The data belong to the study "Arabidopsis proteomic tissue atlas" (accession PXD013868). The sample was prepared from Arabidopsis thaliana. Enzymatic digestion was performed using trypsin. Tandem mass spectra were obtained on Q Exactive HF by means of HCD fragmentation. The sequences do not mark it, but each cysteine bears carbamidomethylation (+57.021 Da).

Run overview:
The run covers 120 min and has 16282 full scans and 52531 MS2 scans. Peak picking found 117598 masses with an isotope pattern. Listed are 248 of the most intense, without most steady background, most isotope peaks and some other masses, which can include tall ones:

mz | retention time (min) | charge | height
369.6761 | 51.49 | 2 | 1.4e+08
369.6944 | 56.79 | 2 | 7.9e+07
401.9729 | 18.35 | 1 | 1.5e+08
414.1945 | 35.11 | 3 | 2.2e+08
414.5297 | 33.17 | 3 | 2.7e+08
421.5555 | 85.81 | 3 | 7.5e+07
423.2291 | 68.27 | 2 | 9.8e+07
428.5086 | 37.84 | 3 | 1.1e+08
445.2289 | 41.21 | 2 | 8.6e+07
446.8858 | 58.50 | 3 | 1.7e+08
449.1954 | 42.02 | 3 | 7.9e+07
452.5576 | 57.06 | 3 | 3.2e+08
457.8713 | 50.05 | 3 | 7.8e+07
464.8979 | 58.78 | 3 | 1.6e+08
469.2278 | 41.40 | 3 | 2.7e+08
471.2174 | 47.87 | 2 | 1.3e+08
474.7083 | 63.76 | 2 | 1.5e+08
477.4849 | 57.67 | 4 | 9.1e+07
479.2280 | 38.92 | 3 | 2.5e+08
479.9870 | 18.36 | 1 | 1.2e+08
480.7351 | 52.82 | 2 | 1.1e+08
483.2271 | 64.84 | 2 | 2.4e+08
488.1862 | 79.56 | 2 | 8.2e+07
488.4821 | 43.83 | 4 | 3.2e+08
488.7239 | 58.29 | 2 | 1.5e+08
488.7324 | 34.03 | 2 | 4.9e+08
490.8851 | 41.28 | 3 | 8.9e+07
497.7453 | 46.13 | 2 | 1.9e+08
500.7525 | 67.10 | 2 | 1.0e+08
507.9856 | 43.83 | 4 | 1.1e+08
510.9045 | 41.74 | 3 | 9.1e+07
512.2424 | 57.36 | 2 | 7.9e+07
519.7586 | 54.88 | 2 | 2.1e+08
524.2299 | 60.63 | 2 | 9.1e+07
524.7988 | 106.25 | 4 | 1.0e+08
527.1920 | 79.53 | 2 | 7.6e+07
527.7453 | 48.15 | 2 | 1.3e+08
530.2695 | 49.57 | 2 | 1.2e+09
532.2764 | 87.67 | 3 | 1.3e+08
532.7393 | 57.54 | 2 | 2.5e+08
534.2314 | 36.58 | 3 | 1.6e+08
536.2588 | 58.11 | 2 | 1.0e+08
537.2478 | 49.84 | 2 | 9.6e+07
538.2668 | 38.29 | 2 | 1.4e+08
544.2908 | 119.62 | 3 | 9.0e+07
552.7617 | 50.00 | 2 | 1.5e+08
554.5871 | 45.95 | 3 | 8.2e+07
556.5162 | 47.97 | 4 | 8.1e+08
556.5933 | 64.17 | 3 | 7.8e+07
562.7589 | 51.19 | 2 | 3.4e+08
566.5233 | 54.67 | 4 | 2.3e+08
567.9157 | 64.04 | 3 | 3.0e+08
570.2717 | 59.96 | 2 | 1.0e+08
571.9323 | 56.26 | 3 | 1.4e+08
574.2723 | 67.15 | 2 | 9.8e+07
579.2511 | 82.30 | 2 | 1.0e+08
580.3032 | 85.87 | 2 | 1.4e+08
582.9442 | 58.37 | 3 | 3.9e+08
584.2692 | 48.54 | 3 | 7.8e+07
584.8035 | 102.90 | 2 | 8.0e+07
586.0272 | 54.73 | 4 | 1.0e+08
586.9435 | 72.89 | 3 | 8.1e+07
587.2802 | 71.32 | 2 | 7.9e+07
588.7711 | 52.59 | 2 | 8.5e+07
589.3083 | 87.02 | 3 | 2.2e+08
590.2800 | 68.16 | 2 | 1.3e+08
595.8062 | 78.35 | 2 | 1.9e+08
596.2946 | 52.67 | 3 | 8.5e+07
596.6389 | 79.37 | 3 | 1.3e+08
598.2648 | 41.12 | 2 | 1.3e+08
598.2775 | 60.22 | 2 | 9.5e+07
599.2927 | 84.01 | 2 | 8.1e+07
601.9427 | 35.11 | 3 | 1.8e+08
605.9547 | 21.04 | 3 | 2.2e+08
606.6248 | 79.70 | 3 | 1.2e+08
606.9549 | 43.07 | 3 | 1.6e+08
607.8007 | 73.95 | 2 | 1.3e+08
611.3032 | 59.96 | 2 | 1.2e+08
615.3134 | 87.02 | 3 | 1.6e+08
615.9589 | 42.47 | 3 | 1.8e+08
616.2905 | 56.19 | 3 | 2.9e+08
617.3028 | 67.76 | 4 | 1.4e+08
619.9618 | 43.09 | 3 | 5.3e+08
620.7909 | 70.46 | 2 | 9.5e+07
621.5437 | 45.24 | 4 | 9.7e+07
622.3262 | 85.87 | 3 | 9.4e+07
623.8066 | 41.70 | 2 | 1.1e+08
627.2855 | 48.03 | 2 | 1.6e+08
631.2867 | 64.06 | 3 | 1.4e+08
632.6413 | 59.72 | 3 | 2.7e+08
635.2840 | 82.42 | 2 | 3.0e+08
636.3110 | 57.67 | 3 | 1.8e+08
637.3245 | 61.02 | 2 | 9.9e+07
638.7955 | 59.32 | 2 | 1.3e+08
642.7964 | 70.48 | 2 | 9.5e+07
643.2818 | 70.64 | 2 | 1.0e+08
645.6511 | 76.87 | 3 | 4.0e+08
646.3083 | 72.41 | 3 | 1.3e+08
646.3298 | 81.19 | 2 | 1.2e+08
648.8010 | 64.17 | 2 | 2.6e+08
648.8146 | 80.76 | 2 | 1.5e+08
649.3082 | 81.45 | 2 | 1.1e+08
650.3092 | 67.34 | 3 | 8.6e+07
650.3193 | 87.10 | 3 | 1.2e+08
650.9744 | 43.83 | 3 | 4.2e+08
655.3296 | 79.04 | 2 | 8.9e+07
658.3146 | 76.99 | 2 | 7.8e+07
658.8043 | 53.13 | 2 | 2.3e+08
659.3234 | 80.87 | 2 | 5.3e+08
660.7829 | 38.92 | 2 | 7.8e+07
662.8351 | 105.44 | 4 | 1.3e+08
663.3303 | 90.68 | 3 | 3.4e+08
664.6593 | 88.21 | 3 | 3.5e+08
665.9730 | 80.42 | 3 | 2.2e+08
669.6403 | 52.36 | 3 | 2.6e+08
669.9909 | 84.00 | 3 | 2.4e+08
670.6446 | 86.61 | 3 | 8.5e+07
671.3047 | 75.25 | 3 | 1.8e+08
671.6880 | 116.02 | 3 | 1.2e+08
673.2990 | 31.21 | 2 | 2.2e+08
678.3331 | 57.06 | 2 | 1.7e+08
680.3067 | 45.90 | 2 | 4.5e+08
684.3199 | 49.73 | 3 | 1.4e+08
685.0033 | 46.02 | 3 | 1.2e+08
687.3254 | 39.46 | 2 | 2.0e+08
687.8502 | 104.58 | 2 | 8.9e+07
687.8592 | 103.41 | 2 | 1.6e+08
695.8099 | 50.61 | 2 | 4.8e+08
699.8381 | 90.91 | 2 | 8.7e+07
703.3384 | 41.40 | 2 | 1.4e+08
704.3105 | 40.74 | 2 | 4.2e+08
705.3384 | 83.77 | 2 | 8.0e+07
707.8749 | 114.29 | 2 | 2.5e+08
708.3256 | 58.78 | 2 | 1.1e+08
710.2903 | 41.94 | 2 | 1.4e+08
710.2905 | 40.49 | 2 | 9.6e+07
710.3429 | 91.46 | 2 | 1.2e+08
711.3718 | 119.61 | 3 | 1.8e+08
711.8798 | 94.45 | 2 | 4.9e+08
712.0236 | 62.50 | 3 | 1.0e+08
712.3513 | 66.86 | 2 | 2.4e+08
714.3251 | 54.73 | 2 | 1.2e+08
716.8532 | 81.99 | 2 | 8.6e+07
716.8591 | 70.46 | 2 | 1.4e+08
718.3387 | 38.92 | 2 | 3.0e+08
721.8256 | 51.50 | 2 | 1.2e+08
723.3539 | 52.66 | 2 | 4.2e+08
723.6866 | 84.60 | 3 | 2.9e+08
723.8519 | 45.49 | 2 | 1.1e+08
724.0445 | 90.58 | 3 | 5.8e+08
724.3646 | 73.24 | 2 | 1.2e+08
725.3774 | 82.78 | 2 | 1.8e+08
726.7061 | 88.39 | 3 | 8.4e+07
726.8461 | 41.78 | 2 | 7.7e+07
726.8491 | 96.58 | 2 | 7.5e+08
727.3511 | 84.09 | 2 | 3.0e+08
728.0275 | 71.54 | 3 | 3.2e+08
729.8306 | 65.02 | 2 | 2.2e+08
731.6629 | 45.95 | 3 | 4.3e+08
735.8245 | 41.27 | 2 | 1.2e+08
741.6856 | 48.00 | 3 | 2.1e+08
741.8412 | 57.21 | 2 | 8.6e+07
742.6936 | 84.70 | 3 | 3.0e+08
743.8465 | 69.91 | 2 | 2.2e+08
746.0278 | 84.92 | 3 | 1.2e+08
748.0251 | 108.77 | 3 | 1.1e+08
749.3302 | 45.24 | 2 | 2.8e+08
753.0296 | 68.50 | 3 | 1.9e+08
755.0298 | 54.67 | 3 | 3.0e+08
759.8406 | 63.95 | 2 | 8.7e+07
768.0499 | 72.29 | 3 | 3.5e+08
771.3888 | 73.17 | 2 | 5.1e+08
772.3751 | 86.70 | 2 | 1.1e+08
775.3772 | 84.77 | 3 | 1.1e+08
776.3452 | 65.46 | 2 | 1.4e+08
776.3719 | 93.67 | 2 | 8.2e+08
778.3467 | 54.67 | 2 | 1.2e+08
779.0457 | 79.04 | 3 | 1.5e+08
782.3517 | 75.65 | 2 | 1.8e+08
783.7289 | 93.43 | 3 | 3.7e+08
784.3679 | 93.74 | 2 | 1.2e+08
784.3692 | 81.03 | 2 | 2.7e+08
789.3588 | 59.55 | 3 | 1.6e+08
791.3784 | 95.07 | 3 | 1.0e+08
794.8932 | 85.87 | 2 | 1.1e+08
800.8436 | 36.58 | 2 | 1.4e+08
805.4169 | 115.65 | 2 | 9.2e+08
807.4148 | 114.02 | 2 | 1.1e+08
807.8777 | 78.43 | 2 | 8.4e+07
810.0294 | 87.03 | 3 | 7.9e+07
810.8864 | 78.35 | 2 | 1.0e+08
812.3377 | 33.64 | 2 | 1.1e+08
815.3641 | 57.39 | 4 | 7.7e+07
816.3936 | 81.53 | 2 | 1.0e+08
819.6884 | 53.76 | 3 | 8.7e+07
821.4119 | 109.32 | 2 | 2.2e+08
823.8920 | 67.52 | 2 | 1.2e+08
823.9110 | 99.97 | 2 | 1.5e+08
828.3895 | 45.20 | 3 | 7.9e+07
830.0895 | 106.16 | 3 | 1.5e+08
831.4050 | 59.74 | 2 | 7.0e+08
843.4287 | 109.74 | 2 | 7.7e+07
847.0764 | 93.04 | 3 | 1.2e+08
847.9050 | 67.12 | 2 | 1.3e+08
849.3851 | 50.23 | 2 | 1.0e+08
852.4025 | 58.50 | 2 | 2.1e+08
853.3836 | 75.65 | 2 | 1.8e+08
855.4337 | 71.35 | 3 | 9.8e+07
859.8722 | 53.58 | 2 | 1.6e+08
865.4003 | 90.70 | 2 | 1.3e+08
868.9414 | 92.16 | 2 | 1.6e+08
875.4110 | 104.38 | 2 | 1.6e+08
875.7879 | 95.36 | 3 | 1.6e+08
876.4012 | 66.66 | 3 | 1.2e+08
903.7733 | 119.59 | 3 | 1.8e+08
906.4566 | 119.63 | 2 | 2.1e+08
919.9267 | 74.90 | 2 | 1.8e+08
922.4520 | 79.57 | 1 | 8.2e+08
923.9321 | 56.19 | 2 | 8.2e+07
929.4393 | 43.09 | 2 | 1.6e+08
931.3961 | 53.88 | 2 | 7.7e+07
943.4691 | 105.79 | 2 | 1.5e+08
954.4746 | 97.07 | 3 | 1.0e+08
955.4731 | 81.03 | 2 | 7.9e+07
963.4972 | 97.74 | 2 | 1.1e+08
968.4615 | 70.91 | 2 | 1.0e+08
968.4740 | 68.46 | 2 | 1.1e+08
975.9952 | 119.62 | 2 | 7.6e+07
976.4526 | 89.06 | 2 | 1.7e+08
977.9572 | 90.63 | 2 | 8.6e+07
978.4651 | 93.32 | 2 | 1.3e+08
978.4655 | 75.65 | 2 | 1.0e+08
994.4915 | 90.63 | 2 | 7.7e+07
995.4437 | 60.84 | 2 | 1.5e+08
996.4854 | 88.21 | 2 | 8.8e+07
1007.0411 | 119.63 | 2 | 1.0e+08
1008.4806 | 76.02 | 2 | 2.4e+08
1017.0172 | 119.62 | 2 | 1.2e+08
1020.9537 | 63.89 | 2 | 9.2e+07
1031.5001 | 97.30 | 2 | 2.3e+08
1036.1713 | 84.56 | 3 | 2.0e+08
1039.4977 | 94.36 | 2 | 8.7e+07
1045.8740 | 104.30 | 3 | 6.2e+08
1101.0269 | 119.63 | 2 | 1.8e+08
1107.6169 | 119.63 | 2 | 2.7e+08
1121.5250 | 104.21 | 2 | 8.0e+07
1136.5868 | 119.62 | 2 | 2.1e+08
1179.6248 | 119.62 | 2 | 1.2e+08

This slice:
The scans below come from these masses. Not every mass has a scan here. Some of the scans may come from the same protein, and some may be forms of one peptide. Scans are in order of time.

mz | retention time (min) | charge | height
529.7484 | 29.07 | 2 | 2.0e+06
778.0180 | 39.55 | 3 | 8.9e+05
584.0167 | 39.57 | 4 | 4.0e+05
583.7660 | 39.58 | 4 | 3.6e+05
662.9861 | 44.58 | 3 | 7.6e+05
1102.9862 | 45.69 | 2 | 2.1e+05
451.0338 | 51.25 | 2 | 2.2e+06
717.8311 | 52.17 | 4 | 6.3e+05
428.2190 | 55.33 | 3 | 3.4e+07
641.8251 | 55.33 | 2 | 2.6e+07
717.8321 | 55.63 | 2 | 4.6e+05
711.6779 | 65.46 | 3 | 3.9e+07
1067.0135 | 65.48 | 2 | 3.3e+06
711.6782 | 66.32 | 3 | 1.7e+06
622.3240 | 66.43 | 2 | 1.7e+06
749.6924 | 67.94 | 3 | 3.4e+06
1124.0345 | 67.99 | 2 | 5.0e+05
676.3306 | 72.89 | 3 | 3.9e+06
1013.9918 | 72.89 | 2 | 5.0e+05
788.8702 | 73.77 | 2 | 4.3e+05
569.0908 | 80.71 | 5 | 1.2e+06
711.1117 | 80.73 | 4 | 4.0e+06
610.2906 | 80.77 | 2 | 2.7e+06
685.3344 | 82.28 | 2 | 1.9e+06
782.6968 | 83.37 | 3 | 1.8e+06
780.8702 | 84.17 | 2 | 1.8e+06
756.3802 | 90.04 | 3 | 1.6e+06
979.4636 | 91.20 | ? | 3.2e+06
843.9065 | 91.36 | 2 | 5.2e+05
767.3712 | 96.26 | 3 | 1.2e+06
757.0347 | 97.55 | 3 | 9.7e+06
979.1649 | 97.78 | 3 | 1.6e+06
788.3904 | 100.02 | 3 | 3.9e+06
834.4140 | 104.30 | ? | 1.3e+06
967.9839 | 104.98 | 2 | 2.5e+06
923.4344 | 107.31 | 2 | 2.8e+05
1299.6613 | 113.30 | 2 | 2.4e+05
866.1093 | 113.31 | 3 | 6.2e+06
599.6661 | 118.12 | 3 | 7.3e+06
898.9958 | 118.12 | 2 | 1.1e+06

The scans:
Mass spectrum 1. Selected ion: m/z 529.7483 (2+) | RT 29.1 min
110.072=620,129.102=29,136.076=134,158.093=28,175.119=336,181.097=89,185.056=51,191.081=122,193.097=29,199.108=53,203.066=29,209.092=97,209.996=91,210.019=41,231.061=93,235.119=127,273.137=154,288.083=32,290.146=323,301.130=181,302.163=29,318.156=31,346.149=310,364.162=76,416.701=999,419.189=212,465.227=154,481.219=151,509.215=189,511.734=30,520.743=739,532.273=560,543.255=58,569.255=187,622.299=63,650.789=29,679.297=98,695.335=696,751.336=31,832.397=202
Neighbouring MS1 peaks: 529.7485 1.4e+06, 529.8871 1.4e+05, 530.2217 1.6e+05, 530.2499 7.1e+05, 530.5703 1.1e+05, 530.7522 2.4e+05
ID: EPHYIEDR
ID confidence: very strong, 99%
From: RNA recognition motif (RRM)-containing protein (ATSPEN2, F4JRD9)
Fragment assignments: 416.701 (y6++); 520.743 (p-H2O++); 695.335 (y5); 110.072 (imm H); 532.273 (y4); 175.119 (y1); 290.146 (y2); 346.149 (b3-H2O); 419.189 (y3); 832.397 (y6); 509.215 (b4-H2O); 301.130 (internal HY); 465.227 (y7++); 273.137 (internal HY-CO); 136.076 (imm Y); 235.119 (internal PH); 209.092 (b2-H2O); 364.162 (b3); 622.299 (b5-H2O); 543.255 (internal HYIE); 199.108 (a2); 751.336 (b6-H2O); 158.093 (y1-NH3)

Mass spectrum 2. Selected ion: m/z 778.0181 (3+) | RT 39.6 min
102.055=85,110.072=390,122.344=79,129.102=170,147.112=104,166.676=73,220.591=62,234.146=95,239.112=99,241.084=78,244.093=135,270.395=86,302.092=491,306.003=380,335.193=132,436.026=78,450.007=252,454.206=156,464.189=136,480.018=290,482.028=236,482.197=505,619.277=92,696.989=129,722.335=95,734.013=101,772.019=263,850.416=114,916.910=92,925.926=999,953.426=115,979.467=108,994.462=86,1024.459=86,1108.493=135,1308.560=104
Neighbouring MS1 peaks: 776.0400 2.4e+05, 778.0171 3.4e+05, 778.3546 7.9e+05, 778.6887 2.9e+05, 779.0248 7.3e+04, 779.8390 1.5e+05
ID: DQTHPSSSIAAEEEKEEETSK
ID confidence: very strong, 99%
From: T1B9.12 protein (T1B9.12, Q9SFV1)
Fragment assignments: 925.926 (y17++); 482.197 (b4); 110.072 (imm H); 772.019 (p-H2O+++); 129.102 (y1-H2O); 454.206 (a4); 464.189 (b4-H2O); 1108.493 (y9); 244.093 (b2); 335.193 (y3); 696.989 (y19+++); 953.426 (b9); 850.416 (y7); 979.467 (y8); 1308.560 (y11); 147.112 (y1); 239.112 (internal TH); 234.146 (y2); 619.277 (y10++); 916.910 (y17-H2O++); 1024.459 (b10); 994.462 (y18++); 102.055 (imm E)

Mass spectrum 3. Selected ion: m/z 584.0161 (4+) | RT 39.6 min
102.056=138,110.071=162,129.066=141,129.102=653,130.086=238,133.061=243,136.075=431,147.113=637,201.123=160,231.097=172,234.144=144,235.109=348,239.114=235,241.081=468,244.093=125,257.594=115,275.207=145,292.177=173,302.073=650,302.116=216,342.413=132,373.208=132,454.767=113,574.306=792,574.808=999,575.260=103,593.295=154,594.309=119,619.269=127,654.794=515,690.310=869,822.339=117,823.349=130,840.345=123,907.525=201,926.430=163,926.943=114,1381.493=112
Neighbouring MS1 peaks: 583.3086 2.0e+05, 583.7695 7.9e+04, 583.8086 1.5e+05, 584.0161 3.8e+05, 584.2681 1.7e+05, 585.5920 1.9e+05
ID: DQTHPSSSIAAEEEKEEETSK selected as M+1
ID confidence: strong, 90%
From: T1B9.12 protein (T1B9.12, Q9SFV1)
Fragment assignments: 690.310 (y12++); 129.102 (y1-H2O); 147.113 (y1); 654.794 (y11++); 130.086 (y1-NH3); 110.071 (imm H); 234.144 (y2); 102.056 (imm E); 823.349 (b8-H2O 13C); 619.269 (y10++); 244.093 (b2); 840.345 (b8); 822.339 (b8-H2O); 575.260 (y5-H2O)

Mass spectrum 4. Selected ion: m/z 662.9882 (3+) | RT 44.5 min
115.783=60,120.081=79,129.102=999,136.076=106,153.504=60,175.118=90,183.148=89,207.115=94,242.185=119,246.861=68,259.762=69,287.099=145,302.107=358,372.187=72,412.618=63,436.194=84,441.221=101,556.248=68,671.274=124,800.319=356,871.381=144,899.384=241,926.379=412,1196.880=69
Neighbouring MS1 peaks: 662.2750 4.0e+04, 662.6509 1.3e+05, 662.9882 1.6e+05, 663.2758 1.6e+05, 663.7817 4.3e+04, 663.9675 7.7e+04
ID: LKN(deam)GSVSGTELVEDDHER selected as M+1
ID confidence: strong, 85%
Could also be: LKNGSVSGTELVEDDHER selected as M+2, very weak, 5%
Either deamidation, or the instrument picked a heavier isotope.
From: hypothetical protein (AT9943_LOCUS19289, A0A7G2FEZ6)
Fragment assignments for the first candidate: 800.319 (y6); 899.384 (y7); 671.274 (y5); 242.185 (b2); 441.221 (y3); 175.118 (y1); 556.248 (y4)

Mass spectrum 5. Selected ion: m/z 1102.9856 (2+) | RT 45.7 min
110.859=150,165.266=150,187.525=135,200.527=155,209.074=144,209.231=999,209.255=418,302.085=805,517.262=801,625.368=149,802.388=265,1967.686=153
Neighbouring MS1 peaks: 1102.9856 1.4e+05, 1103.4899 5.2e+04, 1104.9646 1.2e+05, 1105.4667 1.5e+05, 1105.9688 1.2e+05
ID: VSIDPSSENETEDPSTPGESK
ID confidence: weak, 60%
From: Trafficking protein particle complex subunit 6B (AXX17_At3g04490, A0A178VKK8), if the peptide is right
Fragment assignments: 517.262 (y5); 802.388 (y8)

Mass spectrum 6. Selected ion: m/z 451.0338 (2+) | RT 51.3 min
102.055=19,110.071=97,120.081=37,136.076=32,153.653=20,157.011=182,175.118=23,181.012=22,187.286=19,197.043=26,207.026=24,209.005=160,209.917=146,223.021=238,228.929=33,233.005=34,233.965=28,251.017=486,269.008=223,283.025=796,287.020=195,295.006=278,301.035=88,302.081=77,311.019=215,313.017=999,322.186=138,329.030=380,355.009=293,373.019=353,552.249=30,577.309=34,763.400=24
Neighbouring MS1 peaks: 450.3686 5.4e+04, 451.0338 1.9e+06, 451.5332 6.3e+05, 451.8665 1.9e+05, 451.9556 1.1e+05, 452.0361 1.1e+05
ID: no confident match

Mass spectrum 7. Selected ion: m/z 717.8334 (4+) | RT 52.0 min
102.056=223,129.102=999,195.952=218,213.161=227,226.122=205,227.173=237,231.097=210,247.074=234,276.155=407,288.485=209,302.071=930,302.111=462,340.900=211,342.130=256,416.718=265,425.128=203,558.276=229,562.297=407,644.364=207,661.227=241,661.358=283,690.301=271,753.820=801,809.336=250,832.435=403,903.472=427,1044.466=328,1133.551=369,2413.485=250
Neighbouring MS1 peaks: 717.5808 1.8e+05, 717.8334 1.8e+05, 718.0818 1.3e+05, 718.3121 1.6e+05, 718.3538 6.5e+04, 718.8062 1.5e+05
ID: RYEIVNGATEVEGAPEDAKM(ox)DQGDEK selected as M+1
ID confidence: strong, 90%
From: Nucleosome assembly protein 1;3 (NAP1;3, Q94K07)
Fragment assignments: 129.102 (y1-H2O); 753.820 (y14++); 903.472 (b8); 276.155 (y2); 562.297 (b4); 832.435 (b7); 1133.551 (b10); 661.358 (b5); 416.718 (b7++); 342.130 (internal PED); 809.336 (y15-H2O++); 558.276 (b10-H2O++); 102.056 (imm E)

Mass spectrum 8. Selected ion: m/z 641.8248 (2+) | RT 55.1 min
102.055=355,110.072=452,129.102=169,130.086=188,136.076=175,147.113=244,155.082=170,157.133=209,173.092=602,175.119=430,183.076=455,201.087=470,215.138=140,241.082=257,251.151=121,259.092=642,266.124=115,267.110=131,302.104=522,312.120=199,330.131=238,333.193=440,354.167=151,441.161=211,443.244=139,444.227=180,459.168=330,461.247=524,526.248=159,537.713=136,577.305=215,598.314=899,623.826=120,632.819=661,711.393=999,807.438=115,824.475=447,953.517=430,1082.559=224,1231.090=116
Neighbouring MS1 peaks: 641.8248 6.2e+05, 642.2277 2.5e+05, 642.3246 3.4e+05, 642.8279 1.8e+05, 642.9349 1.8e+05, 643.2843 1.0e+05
ID: EAEEIIHQWK
ID confidence: very strong, 99%
From: Pentatricopeptide repeat-containing protein At5g09450, mitochondrial (At5g09450, Q94B59)
Fragment assignments: 711.393 (y5); 598.314 (y4); 632.819 (p-H2O++); 259.092 (internal EE); 173.092 (a2); 461.247 (y3); 201.087 (b2); 183.076 (b2-H2O); 110.072 (imm H); 824.475 (y6); 333.193 (y2); 953.517 (y7); 102.055 (a1); 459.168 (b4); 241.082 (internal EE-H2O); 147.113 (y1); 330.131 (b3); 1082.559 (y8); 577.305 (y9++); 441.161 (b4-H2O); 312.120 (b3-H2O); 130.086 (y1-NH3); 444.227 (y3-NH3); 129.102 (y1-H2O); 443.244 (y3-H2O); 251.151 (internal IH); 266.124 (internal HQ); 807.438 (y6-NH3)

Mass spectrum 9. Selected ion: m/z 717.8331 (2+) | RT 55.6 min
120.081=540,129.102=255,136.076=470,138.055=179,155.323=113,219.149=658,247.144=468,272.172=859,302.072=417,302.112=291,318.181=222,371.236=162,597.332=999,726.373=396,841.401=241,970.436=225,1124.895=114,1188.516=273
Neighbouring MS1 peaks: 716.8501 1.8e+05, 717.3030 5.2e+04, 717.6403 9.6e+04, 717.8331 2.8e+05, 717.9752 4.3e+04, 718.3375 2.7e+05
ID: VFAM(ox)EDEPEVPR
ID confidence: very strong, 99%
From: Probable protein phosphatase 2C 52 (At4g03415, Q8GY60)
Fragment assignments: 597.332 (y5); 272.172 (y2); 219.149 (a2); 120.081 (imm F); 247.144 (b2); 726.373 (y6); 1188.516 (y10); 841.401 (y7); 970.436 (y8); 318.181 (b3); 371.236 (y3)

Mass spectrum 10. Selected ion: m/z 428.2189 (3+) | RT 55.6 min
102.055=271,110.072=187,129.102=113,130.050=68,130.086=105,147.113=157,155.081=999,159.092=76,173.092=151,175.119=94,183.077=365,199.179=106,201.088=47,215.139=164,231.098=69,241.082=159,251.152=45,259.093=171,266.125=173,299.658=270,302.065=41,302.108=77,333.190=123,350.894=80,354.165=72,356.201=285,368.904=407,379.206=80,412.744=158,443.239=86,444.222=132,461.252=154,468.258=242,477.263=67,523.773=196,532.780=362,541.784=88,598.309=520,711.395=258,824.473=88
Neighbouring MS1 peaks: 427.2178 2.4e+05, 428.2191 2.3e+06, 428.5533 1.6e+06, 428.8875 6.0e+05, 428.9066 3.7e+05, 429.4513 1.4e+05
Same neutral mass as scan 8, at another charge and at about the same time. Recurring here: scan 8's b2, y1, y2, y3, y4, y5 and y6.
ID: EAEEIIHQWK
ID confidence: very strong, 99%
From: Pentatricopeptide repeat-containing protein At5g09450, mitochondrial (At5g09450, Q94B59)
Fragment assignments: 598.309 (y4); 183.077 (b2-H2O); 532.780 (y8-H2O++); 356.201 (y5++); 102.055 (a1); 299.658 (y4++); 711.395 (y5); 468.258 (y7-H2O++); 110.072 (imm H); 266.125 (internal HQ); 259.093 (internal EE); 241.082 (internal EE-H2O); 412.744 (y6++); 147.113 (y1); 461.252 (y3); 173.092 (a2); 444.222 (y3-NH3); 333.190 (y2); 129.102 (y1-H2O); 130.086 (y1-NH3); 541.784 (y8++); 824.473 (y6); 443.239 (y3-H2O); 379.206 (internal IHQ); 159.092 (imm W); 231.098 (internal EE-CO); 477.263 (y7++); 201.088 (b2); 251.152 (internal IH)

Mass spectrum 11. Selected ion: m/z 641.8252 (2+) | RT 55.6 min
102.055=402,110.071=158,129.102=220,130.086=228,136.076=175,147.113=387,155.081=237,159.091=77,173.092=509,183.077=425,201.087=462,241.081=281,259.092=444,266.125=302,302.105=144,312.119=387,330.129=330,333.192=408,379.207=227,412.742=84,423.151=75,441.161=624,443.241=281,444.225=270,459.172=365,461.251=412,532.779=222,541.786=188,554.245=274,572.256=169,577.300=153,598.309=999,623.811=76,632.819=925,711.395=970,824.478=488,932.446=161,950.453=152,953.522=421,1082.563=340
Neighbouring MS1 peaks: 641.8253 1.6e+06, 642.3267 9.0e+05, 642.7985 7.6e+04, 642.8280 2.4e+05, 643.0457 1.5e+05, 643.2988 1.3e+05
The same precursor as scan 8. Recurring here: that scan's y2, y3, y4, y5, y6, y7, y8 and y9++.
ID: EAEEIIHQWK
ID confidence: very strong, 99%
From: Pentatricopeptide repeat-containing protein At5g09450, mitochondrial (At5g09450, Q94B59)
Fragment assignments: 598.309 (y4); 711.395 (y5); 632.819 (p-H2O++); 441.161 (b4-H2O); 173.092 (a2); 824.478 (y6); 201.087 (b2); 259.092 (internal EE); 183.077 (b2-H2O); 953.522 (y7); 461.251 (y3); 333.192 (y2); 102.055 (a1); 312.119 (b3-H2O); 147.113 (y1); 459.172 (b4); 1082.563 (y8); 330.129 (b3); 266.125 (internal HQ); 443.241 (y3-H2O); 241.081 (internal EE-H2O); 554.245 (b5-H2O); 444.225 (y3-NH3); 130.086 (y1-NH3); 379.207 (internal IHQ); 532.779 (y8-H2O++); 129.102 (y1-H2O); 541.786 (y8++); 572.256 (b5); 932.446 (b8-H2O); 110.071 (imm H); 577.300 (y9++); 950.453 (b8); 412.742 (y6++); 159.091 (imm W)

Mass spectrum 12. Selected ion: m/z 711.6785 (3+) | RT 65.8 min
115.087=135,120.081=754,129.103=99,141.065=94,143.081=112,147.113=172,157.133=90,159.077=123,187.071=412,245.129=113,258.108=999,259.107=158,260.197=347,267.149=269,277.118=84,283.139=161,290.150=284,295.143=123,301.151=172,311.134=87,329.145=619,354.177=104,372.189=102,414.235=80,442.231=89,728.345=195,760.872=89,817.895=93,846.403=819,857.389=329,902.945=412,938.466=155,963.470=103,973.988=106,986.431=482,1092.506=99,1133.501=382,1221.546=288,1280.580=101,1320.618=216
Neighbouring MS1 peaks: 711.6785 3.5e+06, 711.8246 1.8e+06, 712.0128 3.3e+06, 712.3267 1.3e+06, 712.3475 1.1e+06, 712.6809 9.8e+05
ID: ADAAIGNSLVEESEEKDDLK
ID confidence: very strong, 99%
From: Pentatricopeptide repeat-containing protein At5g09450, mitochondrial (At5g09450, Q94B59)
Fragment assignments: 258.108 (b3); 846.403 (y15++); 329.145 (b4); 902.945 (y16++); 187.071 (b2); 260.197 (y2); 1221.546 (y10); 1320.618 (y11); 301.151 (a4); 147.113 (y1); 938.466 (y17++); 115.087 (internal AA-CO); 159.077 (a2); 143.081 (internal AA); 973.988 (y18++); 963.470 (y8); 372.189 (internal IGNS); 129.103 (y1-H2O); 1092.506 (y9); 817.895 (y14++); 442.231 (b5); 760.872 (y13++); 311.134 (b4-H2O); 414.235 (a5)

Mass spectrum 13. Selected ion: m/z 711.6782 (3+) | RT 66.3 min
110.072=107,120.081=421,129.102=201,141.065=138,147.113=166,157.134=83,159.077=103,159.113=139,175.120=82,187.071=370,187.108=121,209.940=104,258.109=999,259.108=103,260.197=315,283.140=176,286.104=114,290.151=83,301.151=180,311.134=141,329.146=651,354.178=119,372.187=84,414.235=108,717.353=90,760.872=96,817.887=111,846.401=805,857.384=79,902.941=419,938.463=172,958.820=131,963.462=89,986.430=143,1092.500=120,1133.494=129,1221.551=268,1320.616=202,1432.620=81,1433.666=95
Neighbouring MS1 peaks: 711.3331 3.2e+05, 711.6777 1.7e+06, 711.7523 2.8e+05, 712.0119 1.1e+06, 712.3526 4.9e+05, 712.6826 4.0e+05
The same precursor as scan 12. The peaks in common include scan 12's y9, y10, y11, y13++, y14++, y15++, y16++ and y17++.
ID: ADAAIGNSLVEESEEKDDLK
ID confidence: very strong, 99%
From: Pentatricopeptide repeat-containing protein At5g09450, mitochondrial (At5g09450, Q94B59)
Fragment assignments: 258.109 (b3); 846.401 (y15++); 329.146 (b4); 902.941 (y16++); 187.071 (b2); 260.197 (y2); 1221.551 (y10); 1320.616 (y11); 129.102 (y1-H2O); 301.151 (a4); 938.463 (y17++); 147.113 (y1); 311.134 (b4-H2O); 1092.500 (y9); 817.887 (y14++); 414.235 (internal NSLV); 159.077 (a2); 760.872 (y13++); 717.353 (y12++); 963.462 (y8); 372.187 (internal IGNS)

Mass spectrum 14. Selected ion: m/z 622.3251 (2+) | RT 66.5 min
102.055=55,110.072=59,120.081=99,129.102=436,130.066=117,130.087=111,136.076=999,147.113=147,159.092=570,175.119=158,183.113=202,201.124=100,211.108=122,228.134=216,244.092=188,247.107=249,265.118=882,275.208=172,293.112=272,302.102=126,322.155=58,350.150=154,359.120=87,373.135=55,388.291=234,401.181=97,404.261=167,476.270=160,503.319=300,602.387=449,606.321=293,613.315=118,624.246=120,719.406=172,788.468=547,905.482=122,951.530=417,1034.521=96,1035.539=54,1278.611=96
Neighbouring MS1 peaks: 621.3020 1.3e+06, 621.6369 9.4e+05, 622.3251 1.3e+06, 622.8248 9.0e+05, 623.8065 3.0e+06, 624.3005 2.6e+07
ID: EYYWVDIKK
ID confidence: strong, 90%
From: Alkaline/neutral invertase A, mitochondrial (INVA, Q9FXA8) (or a close relative)
Fragment assignments: 136.076 (imm Y); 265.118 (a2); 159.092 (imm W); 788.468 (y6); 602.387 (y5); 129.102 (y1-H2O); 951.530 (y7); 503.319 (y4); 293.112 (b2); 388.291 (y3); 275.208 (y2); 476.270 (y7++); 350.150 (internal YW); 147.113 (y1); 624.246 (b4-H2O); 613.315 (p-H2O++); 130.087 (y1-NH3); 401.181 (internal WVD); 322.155 (internal YW-CO); 102.055 (a1)
Probable second peptide in the scan: LNEDINEEWISDKTR/3 at m/z 621.30, with 175.119 (y1); 228.134 (b2); 404.261 (y3); 606.321 (y5); 719.406 (y6); 905.482 (y7); 1034.521 (y8)

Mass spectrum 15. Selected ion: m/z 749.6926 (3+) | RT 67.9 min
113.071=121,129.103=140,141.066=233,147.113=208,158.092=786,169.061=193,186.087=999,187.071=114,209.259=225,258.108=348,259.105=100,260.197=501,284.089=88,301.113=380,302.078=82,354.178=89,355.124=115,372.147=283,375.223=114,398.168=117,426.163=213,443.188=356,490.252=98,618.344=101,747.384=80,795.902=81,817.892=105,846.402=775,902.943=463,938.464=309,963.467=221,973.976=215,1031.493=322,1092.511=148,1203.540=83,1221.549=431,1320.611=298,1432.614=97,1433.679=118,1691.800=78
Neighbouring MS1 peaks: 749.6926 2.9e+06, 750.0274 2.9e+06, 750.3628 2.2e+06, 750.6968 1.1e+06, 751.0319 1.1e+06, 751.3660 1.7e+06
Relative to scan 12, the neutral mass is about 114.04 Da heavier. Shared peaks include scan 12's y9, y10, y11, y14++, y15++, y16++, y17++ and y18++. Shifted by that mass: that scan's b2 to 301.113 (b3 here), b3 to 372.147 (b4 here), b4 to 443.188 (b5 here).
ID: NADAAIGNSLVEESEEKDDLK
ID confidence: very strong, 99%
From: Pentatricopeptide repeat-containing protein At5g09450, mitochondrial (At5g09450, Q94B59)
Fragment assignments: 186.087 (b2); 158.092 (a2); 846.402 (y15++); 260.197 (y2); 902.943 (y16++); 1221.549 (y10); 301.113 (b3); 443.188 (b5); 258.108 (internal ADA); 1031.493 (y19++); 938.464 (y17++); 1320.611 (y11); 372.147 (b4); 963.467 (y8); 973.976 (y18++); 426.163 (b5-NH3); 147.113 (y1); 169.061 (b2-NH3); 1092.511 (y9); 129.103 (y1-H2O); 355.124 (b4-NH3); 375.223 (y3); 187.071 (internal AD); 817.892 (y14++); 618.344 (y5); 259.105 (internal GNS); 490.252 (y4); 284.089 (b3-NH3); 1203.540 (y10-H2O); 747.384 (y6); 1691.800 (y15)

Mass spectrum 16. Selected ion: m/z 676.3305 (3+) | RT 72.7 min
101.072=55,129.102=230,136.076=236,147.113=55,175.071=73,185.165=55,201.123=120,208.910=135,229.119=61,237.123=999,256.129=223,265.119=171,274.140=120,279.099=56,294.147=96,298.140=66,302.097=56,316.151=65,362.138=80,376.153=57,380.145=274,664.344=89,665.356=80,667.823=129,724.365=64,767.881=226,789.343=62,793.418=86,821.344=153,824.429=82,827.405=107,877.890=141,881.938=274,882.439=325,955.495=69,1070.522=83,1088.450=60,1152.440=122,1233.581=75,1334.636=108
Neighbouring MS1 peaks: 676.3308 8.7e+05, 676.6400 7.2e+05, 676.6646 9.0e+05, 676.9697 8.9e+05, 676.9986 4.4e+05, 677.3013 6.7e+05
ID: TYDLSITYDKYYQTPR
ID confidence: very strong, 99%
From: Autophagy-related protein 3 (ATG3, Q0WWQ1)
Fragment assignments: 237.123 (a2); 882.439 (y14++ 13C); 881.938 (y14++); 380.145 (b3); 136.076 (imm Y); 767.881 (y12++); 265.119 (b2); 667.823 (y10++); 201.123 (internal LS); 1334.636 (y10); 827.405 (y6); 664.344 (y5); 1070.522 (y8); 824.429 (y13++); 362.138 (b3-H2O); 1233.581 (y9); 955.495 (y7); 298.140 (internal DLS-H2O); 316.151 (internal DLS); 724.365 (y11++); 229.119 (internal DL); 279.099 (internal YD); 101.072 (imm Q)

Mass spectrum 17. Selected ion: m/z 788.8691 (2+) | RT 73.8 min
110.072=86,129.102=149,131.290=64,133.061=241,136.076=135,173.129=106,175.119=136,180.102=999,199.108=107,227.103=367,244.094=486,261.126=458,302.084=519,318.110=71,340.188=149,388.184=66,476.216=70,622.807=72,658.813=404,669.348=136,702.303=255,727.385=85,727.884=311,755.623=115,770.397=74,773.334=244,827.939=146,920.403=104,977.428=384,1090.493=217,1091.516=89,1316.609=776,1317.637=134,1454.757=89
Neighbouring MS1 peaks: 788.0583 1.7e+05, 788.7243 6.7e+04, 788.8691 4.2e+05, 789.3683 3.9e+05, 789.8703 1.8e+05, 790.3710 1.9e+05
ID: LM(ox)PELGFAPEDADR
ID confidence: very strong, 99%
From: hypothetical protein (AT9943_LOCUS23077, A0A7G2FLR5)
Fragment assignments: 1316.609 (y12); 261.126 (b2); 658.813 (y12++); 977.428 (y9); 702.303 (y6); 773.334 (y7); 340.188 (internal PEL); 175.119 (y1); 920.403 (y8); 476.216 (y4)

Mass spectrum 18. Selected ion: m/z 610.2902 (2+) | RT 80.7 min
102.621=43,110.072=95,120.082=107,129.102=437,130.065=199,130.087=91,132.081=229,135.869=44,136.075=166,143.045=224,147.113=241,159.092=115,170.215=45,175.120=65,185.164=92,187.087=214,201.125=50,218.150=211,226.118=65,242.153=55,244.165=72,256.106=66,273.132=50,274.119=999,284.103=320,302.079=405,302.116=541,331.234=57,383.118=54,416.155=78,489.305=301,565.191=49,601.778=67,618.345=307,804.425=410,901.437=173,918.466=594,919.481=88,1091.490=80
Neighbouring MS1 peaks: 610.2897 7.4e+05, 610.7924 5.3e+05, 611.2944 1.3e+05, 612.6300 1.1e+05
ID: DWNWEGTIAK
ID confidence: very strong, 99%
From: RNA recognition motif (RRM)-containing protein (ATSPEN2, F4JRD9)
Fragment assignments: 274.119 (a2); 918.466 (y8); 302.116 (b2); 129.102 (y1-H2O); 804.425 (y7); 284.103 (b2-H2O); 618.345 (y6); 489.305 (y5); 147.113 (y1); 218.150 (y2); 901.437 (y8-NH3); 159.092 (imm W); 130.087 (y1-NH3); 416.155 (b3); 601.778 (p-NH3++); 331.234 (y3); 201.125 (y2-NH3)

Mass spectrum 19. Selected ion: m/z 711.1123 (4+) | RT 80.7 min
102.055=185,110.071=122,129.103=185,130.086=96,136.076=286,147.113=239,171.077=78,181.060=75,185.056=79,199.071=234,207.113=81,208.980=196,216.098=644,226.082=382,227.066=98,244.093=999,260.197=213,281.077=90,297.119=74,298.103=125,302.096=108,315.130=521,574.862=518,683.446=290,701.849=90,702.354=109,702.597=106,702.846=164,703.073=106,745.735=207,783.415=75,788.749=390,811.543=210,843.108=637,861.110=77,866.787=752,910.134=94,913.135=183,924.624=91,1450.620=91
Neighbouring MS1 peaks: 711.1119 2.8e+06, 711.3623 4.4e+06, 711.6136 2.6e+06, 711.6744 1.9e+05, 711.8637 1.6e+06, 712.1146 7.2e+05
ID: NEAYEEDTLREEVDSHIKPAGVVLK
ID confidence: strong, 90%
From: WEB family protein At2g38370 (At2g38370, F4ISY0)
Fragment assignments: 244.093 (b2); 866.787 (y23+++); 216.098 (a2); 843.108 (y22+++); 315.130 (b3); 574.862 (y11++); 788.749 (y21+++); 226.082 (b2-H2O); 683.446 (y7); 136.076 (imm Y); 147.113 (y1); 260.197 (y2); 811.543 (y8); 745.735 (y20+++); 129.103 (y1-H2O); 102.055 (imm E); 298.103 (b3-NH3); 110.071 (imm H); 227.066 (b2-NH3); 130.086 (y1-NH3); 924.624 (y9); 297.119 (b3-H2O)

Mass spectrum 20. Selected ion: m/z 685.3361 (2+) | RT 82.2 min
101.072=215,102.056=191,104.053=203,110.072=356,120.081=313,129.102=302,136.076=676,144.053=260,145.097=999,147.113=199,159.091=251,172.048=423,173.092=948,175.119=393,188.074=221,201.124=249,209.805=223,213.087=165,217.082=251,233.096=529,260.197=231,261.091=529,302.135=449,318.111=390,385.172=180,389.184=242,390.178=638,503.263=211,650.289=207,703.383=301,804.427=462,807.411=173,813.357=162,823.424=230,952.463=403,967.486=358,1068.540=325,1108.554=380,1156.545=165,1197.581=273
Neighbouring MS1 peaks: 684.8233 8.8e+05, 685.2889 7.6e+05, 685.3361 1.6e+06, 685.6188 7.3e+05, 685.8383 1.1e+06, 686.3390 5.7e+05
ID: TAETYTSLLHAY
ID confidence: very strong, 99%
From: Pentatricopeptide repeat-containing protein At5g09450, mitochondrial (At5g09450, Q94B59)
Fragment assignments: 145.097 (a2); 173.092 (b2); 136.076 (imm Y); 390.178 (y3); 804.427 (y7); 302.135 (b3); 967.486 (y8); 110.072 (imm H); 1068.540 (y9); 703.383 (y6); 1197.581 (y10); 201.124 (internal SL); 503.263 (y4); 102.056 (imm E); 385.172 (b4-H2O)

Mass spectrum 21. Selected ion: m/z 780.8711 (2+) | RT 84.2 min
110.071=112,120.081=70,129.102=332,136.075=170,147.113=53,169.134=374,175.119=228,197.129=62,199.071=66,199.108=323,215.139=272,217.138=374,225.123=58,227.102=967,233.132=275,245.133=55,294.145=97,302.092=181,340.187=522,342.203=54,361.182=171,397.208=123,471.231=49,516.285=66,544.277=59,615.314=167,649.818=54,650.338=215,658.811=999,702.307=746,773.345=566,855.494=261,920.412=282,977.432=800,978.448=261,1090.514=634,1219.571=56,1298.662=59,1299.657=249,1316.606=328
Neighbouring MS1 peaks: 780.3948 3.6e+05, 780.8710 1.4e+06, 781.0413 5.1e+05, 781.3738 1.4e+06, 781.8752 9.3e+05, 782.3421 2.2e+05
Compared with scan 17, this peptide measures about 16.00 Da lighter. Recurring here: scan 17's y1, y6, y7, y8, y9, y12 and y12++. Moved by the same mass: that scan's b2 to 245.133.
ID: LMPELGFAPEDADR
ID confidence: very strong, 99%
From: hypothetical protein (AT9943_LOCUS23077, A0A7G2FLR5)
Fragment assignments: 658.811 (y12++); 227.102 (internal PE); 977.432 (y9); 702.307 (y6); 1090.514 (y10); 773.345 (y7); 340.187 (internal PEL); 217.138 (a2); 1316.606 (y12); 199.108 (internal PE-CO); 920.412 (y8); 175.119 (y1); 361.182 (y3); 615.314 (internal PELGFA); 397.208 (internal PELG); 120.081 (imm F); 544.277 (internal PELGF); 1219.571 (y11); 245.133 (b2); 471.231 (b4)

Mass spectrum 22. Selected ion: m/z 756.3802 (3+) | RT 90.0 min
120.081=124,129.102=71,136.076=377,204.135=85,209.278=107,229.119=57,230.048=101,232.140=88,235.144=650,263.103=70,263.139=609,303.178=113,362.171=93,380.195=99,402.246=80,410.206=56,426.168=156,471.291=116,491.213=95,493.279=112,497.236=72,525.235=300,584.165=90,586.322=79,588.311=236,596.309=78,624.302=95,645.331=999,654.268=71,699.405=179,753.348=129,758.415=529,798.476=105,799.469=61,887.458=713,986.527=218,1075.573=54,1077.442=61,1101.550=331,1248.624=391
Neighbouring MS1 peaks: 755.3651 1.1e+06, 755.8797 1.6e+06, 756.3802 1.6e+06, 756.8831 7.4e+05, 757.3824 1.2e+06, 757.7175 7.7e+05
ID: FAKEGQTGEKDLGM(ox)LNEVQR selected as M+1
ID confidence: moderate, 80%
From: WEB family protein At2g38370 (At2g38370, F4ISY0), if the peptide is right
Fragment assignments: 645.331 (y5); 758.415 (y6); 120.081 (imm F); 303.178 (y2); 402.246 (y3); 410.206 (b8++)

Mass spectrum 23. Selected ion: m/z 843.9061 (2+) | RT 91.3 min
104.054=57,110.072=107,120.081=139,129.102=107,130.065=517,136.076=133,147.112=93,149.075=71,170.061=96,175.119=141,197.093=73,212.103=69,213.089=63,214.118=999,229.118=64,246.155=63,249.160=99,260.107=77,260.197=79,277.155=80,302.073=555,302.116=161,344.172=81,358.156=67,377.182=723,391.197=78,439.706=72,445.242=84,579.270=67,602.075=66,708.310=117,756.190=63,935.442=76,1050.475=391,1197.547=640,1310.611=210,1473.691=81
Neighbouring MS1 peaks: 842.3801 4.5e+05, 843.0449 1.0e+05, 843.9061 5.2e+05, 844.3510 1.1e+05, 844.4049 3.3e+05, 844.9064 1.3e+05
ID: VNYLFDDCSEALLK
ID confidence: very strong, 99%
From: hypothetical protein (AT9943_LOCUS19289, A0A7G2FEZ6)
Fragment assignments: 214.118 (b2); 377.182 (b3); 1197.547 (y10); 1050.475 (y9); 120.081 (imm F); 136.076 (imm Y); 129.102 (y1-H2O); 249.160 (internal YL-CO); 147.112 (y1); 1473.691 (y12); 277.155 (internal YL); 260.197 (y2); 391.197 (internal NYL); 935.442 (y8); 197.093 (b2-NH3)

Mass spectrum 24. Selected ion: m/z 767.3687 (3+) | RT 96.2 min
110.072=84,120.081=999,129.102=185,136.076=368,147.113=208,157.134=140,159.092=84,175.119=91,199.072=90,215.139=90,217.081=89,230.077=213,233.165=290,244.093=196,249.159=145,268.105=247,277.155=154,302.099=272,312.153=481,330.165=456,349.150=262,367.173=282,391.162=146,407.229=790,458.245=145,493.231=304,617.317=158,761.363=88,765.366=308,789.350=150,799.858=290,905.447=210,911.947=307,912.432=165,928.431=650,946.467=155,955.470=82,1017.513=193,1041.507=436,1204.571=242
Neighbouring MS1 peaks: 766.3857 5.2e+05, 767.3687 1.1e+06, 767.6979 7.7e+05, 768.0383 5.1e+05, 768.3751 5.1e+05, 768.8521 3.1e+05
ID: QDFSPFNVVAW(diox)HGNYVPYK
ID confidence: very weak, 30%
From: Homogentisate 1,2-dioxygenase (HGO, Q9ZRA2), if the peptide is right
Fragment assignments: 120.081 (imm F); 407.229 (y3); 136.076 (imm Y); 911.947 (y15++); 147.113 (y1); 244.093 (b2); 129.102 (y1-H2O); 946.467 (y16-H2O++); 391.162 (b3); 761.363 (p-H2O+++); 159.092 (imm W); 110.072 (imm H); 955.470 (y16++)

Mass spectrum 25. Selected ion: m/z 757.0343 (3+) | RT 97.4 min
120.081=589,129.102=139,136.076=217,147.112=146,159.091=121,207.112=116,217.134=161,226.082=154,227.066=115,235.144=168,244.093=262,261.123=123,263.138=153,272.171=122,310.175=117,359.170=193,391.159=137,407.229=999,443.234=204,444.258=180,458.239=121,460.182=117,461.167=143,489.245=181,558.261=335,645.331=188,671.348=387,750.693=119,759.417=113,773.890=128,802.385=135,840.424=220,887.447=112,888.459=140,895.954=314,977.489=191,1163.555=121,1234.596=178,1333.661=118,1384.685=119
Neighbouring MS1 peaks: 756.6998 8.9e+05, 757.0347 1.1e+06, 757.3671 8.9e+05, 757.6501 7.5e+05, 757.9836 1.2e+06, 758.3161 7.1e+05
ID: QDFSPFNVVAWHGNYVPYK selected as M+1
ID confidence: very strong, 99%
From: Homogentisate 1,2-dioxygenase (HGO, Q9ZRA2)
Fragment assignments: 407.229 (y3); 120.081 (imm F); 895.954 (y15++); 244.093 (b2); 840.424 (y7); 136.076 (imm Y); 359.170 (internal PFN); 977.489 (y8); 489.245 (y8++); 1234.596 (y10); 235.144 (internal YV-CO); 226.082 (b2-H2O); 263.138 (internal YV); 147.112 (y1); 461.167 (b4-NH3); 129.102 (y1-H2O); 391.159 (b3); 773.890 (y13++); 261.123 (internal PY); 1163.555 (y9); 458.239 (internal PFNV); 159.091 (imm W); 750.693 (p-H2O+++); 1333.661 (y11); 310.175 (y2); 460.182 (b4-H2O); 227.066 (b2-NH3); 887.447 (y15-NH3++)

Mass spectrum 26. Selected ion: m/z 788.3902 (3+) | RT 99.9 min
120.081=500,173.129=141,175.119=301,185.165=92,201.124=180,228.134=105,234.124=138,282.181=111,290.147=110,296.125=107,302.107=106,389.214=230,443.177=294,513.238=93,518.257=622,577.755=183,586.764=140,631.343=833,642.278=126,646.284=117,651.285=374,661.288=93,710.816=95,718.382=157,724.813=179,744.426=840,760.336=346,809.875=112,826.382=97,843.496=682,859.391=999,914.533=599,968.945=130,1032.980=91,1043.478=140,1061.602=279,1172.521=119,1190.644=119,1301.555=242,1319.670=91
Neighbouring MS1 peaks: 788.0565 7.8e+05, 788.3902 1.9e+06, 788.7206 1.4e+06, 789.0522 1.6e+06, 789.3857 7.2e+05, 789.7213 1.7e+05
ID: unidentified

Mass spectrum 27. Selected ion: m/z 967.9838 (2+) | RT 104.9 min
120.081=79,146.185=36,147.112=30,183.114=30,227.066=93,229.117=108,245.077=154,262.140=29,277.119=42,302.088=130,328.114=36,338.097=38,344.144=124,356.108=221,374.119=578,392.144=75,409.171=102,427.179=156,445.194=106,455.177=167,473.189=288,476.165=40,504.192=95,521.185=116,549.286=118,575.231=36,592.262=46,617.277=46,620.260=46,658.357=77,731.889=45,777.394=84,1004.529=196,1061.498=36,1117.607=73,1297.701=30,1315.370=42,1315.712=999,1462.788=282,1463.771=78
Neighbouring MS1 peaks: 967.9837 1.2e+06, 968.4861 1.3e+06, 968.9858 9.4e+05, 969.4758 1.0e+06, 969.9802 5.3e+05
ID: EDEVFPTINILDTSVDK
ID confidence: very strong, 99%
From: hypothetical protein (AT9943_LOCUS19289, A0A7G2FEZ6)
Fragment assignments: 1315.712 (y12); 374.119 (b3); 473.189 (b4); 1462.788 (y13); 356.108 (b3-H2O); 1004.529 (y9); 455.177 (b4-H2O); 245.077 (b2); 344.144 (internal DEV); 549.286 (y5); 229.117 (internal EV); 445.194 (a4); 227.066 (b2-H2O); 777.394 (y7); 120.081 (imm F); 658.357 (y12++); 1117.607 (y10); 620.260 (b5); 592.262 (a5); 731.889 (y13++); 1297.701 (y12-H2O); 147.112 (y1); 262.140 (y2)

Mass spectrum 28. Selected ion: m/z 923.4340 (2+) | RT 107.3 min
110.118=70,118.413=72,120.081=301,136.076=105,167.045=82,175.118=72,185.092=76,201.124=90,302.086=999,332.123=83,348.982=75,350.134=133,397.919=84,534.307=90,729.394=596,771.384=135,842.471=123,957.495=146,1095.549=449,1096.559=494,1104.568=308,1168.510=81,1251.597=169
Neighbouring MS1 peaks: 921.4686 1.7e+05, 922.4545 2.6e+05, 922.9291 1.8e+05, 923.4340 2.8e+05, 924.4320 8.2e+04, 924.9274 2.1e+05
ID: FDSMIM(ox)FDLPDLQTR selected as M+1
ID confidence: very strong, 99%
From: AAA+ ATPase domain-containing protein (AXX17_At4g06290, A0A178V0J7)
Fragment assignments: 729.394 (y6); 1104.568 (y9); 120.081 (imm F); 1251.597 (y10); 957.495 (y8); 350.134 (b3); 842.471 (y7); 332.123 (b3-H2O); 175.118 (y1)

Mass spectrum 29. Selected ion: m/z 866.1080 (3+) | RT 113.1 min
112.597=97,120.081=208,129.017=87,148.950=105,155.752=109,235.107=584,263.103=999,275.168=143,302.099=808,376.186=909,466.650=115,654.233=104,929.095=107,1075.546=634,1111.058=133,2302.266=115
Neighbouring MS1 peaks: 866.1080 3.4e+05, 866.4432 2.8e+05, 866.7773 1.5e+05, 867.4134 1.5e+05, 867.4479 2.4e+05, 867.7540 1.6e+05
ID: DFLAPTAWFEDGLRPEYTIVQK
ID confidence: weak, 60%
From: Homogentisate 1,2-dioxygenase (HGO, Q9ZRA2), if the peptide is right
Fragment assignments: 263.103 (b2); 376.186 (b3); 302.099 (internal EDG); 1075.546 (y18++); 235.107 (a2); 120.081 (imm F); 275.168 (y2); 1111.058 (y19++)

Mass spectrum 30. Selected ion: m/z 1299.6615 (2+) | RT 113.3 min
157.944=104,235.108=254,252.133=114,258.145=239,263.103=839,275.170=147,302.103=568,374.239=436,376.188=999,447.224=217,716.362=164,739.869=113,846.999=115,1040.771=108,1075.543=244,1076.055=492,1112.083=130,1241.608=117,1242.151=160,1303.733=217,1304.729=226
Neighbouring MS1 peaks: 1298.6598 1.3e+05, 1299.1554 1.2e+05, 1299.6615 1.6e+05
ID: DFLAPTAWFEDGLRPEYTIVQK selected as M+2
ID confidence: strong, 90%
From: Homogentisate 1,2-dioxygenase (HGO, Q9ZRA2)
Fragment assignments: 376.188 (b3); 263.103 (b2); 1076.055 (y18++ 13C); 374.239 (y3); 235.108 (a2); 1075.543 (y18++); 258.145 (y2-NH3); 1304.729 (y11 13C); 1303.733 (y11); 447.224 (b4); 716.362 (b7); 275.170 (y2)

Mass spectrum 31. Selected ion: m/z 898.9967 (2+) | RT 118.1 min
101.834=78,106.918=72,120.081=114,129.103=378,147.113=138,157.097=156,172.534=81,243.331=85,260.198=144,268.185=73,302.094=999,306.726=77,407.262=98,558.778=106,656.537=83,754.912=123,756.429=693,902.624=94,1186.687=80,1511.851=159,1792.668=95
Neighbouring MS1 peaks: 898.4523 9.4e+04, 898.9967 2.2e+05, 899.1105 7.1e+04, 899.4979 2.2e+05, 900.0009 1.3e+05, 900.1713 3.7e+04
ID: GVEPEVDKYLFLFLK
ID confidence: strong, 90%
From: Autophagy-related protein 3 (ATG3, Q0WWQ1)
Fragment assignments: 756.429 (y12++); 129.103 (a2); 1511.851 (y12); 157.097 (b2); 260.198 (y2); 147.113 (y1); 120.081 (imm F); 407.262 (y3); 1186.687 (y9)

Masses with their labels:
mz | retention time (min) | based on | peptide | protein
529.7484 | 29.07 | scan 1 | EPHYIEDR | ATSPEN2
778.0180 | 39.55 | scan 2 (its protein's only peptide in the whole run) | DQTHPSSSIAAEEEKEEETSK | T1B9.12 (rests on one peptide)
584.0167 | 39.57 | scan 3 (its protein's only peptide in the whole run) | DQTHPSSSIAAEEEKEEETSK selected as M+1 | T1B9.12 (rests on one peptide)
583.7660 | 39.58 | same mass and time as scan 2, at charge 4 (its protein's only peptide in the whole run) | DQTHPSSSIAAEEEKEEETSK | T1B9.12 (rests on one peptide)
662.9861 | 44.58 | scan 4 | LKN(deam)GSVSGTELVEDDHER selected as M+1 | hypothetical protein (A0A7G2FEZ6)
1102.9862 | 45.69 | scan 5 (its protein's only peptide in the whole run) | VSIDPSSENETEDPSTPGESK (uncertain) | Trafficking protein particle complex subunit 6B (A0A178VKK8), if the peptide is right (rests on one peptide)
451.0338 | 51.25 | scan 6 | unassigned | -
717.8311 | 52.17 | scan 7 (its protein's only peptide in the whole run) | RYEIVNGATEVEGAPEDAKM(ox)DQGDEK selected as M+1 | NAP1;3 (rests on one peptide)
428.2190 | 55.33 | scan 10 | EAEEIIHQWK | At5g09450
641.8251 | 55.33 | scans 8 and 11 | EAEEIIHQWK | At5g09450
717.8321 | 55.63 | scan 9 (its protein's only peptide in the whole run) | VFAM(ox)EDEPEVPR | At4g03415 (rests on one peptide)
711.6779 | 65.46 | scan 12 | ADAAIGNSLVEESEEKDDLK | At5g09450
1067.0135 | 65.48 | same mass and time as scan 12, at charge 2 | ADAAIGNSLVEESEEKDDLK | At5g09450
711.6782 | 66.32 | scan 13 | ADAAIGNSLVEESEEKDDLK | At5g09450
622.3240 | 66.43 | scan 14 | EYYWVDIKK | INVA (or a close relative)
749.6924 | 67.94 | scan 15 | NADAAIGNSLVEESEEKDDLK | At5g09450
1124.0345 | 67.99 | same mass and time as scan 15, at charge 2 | NADAAIGNSLVEESEEKDDLK | At5g09450
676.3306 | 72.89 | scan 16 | TYDLSITYDKYYQTPR | ATG3
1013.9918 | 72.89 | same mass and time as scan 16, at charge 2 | TYDLSITYDKYYQTPR | ATG3
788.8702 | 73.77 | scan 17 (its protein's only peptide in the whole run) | LM(ox)PELGFAPEDADR | hypothetical protein (A0A7G2FLR5) (rests on one peptide)
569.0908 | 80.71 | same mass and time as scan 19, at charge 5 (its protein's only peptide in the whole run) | NEAYEEDTLREEVDSHIKPAGVVLK | At2g38370 (rests on one peptide)
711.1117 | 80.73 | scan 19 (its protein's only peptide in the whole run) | NEAYEEDTLREEVDSHIKPAGVVLK | At2g38370 (rests on one peptide)
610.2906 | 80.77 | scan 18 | DWNWEGTIAK | ATSPEN2
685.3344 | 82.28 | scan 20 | TAETYTSLLHAY | At5g09450
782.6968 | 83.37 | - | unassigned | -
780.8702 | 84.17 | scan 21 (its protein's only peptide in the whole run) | LMPELGFAPEDADR | hypothetical protein (A0A7G2FLR5) (rests on one peptide)
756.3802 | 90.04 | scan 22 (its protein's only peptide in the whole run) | FAKEGQTGEKDLGM(ox)LNEVQR selected as M+1 (uncertain) | At2g38370, if the peptide is right (rests on one peptide)
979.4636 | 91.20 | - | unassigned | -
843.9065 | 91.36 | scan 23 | VNYLFDDCSEALLK | hypothetical protein (A0A7G2FEZ6)
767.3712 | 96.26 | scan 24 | QDFSPFNVVAW(diox)HGNYVPYK (only a guess) | HGO, if the peptide is right
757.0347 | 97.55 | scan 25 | QDFSPFNVVAWHGNYVPYK selected as M+1 | HGO
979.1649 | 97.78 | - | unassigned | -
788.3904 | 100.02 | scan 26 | unassigned | -
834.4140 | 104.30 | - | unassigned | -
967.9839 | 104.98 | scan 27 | EDEVFPTINILDTSVDK | hypothetical protein (A0A7G2FEZ6)
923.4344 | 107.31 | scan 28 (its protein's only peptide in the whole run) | FDSMIM(ox)FDLPDLQTR selected as M+1 | AAA+ ATPase domain-containing protein (A0A178V0J7) (rests on one peptide)
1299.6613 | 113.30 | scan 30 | DFLAPTAWFEDGLRPEYTIVQK selected as M+2 | HGO
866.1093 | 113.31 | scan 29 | DFLAPTAWFEDGLRPEYTIVQK (uncertain) | HGO, if the peptide is right
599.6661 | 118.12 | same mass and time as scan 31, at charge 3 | GVEPEVDKYLFLFLK | ATG3
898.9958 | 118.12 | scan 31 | GVEPEVDKYLFLFLK | ATG3

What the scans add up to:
- Scans 1 and 18: 2 peptides of RNA recognition motif (RRM)-containing protein (ATSPEN2, F4JRD9). These scans cover residues 273-280 and 468-477 of its 823 residues.
- Scans 4, 23 and 27: 3 peptides of hypothetical protein (AT9943_LOCUS19289, A0A7G2FEZ6). These scans cover residues 136-153, 205-221 and 593-606 of its 1553 residues.
- Scans 8, 10, 11, 12, 13, 15 and 20: 4 peptides of Pentatricopeptide repeat-containing protein At5g09450, mitochondrial (At5g09450, Q94B59). These scans cover residues 38-58, 155-166 and 352-361 of its 409 residues.
- Scans 16 and 31: 2 peptides of Autophagy-related protein 3 (ATG3, Q0WWQ1). These scans cover residues 194-209 and 275-289 of its 313 residues.
- Scans 25 and 30: 2 peptides of Homogentisate 1,2-dioxygenase (HGO, Q9ZRA2). These scans cover residues 233-254 and 264-282 of its 461 residues. Scans 24 and 29 may belong here too.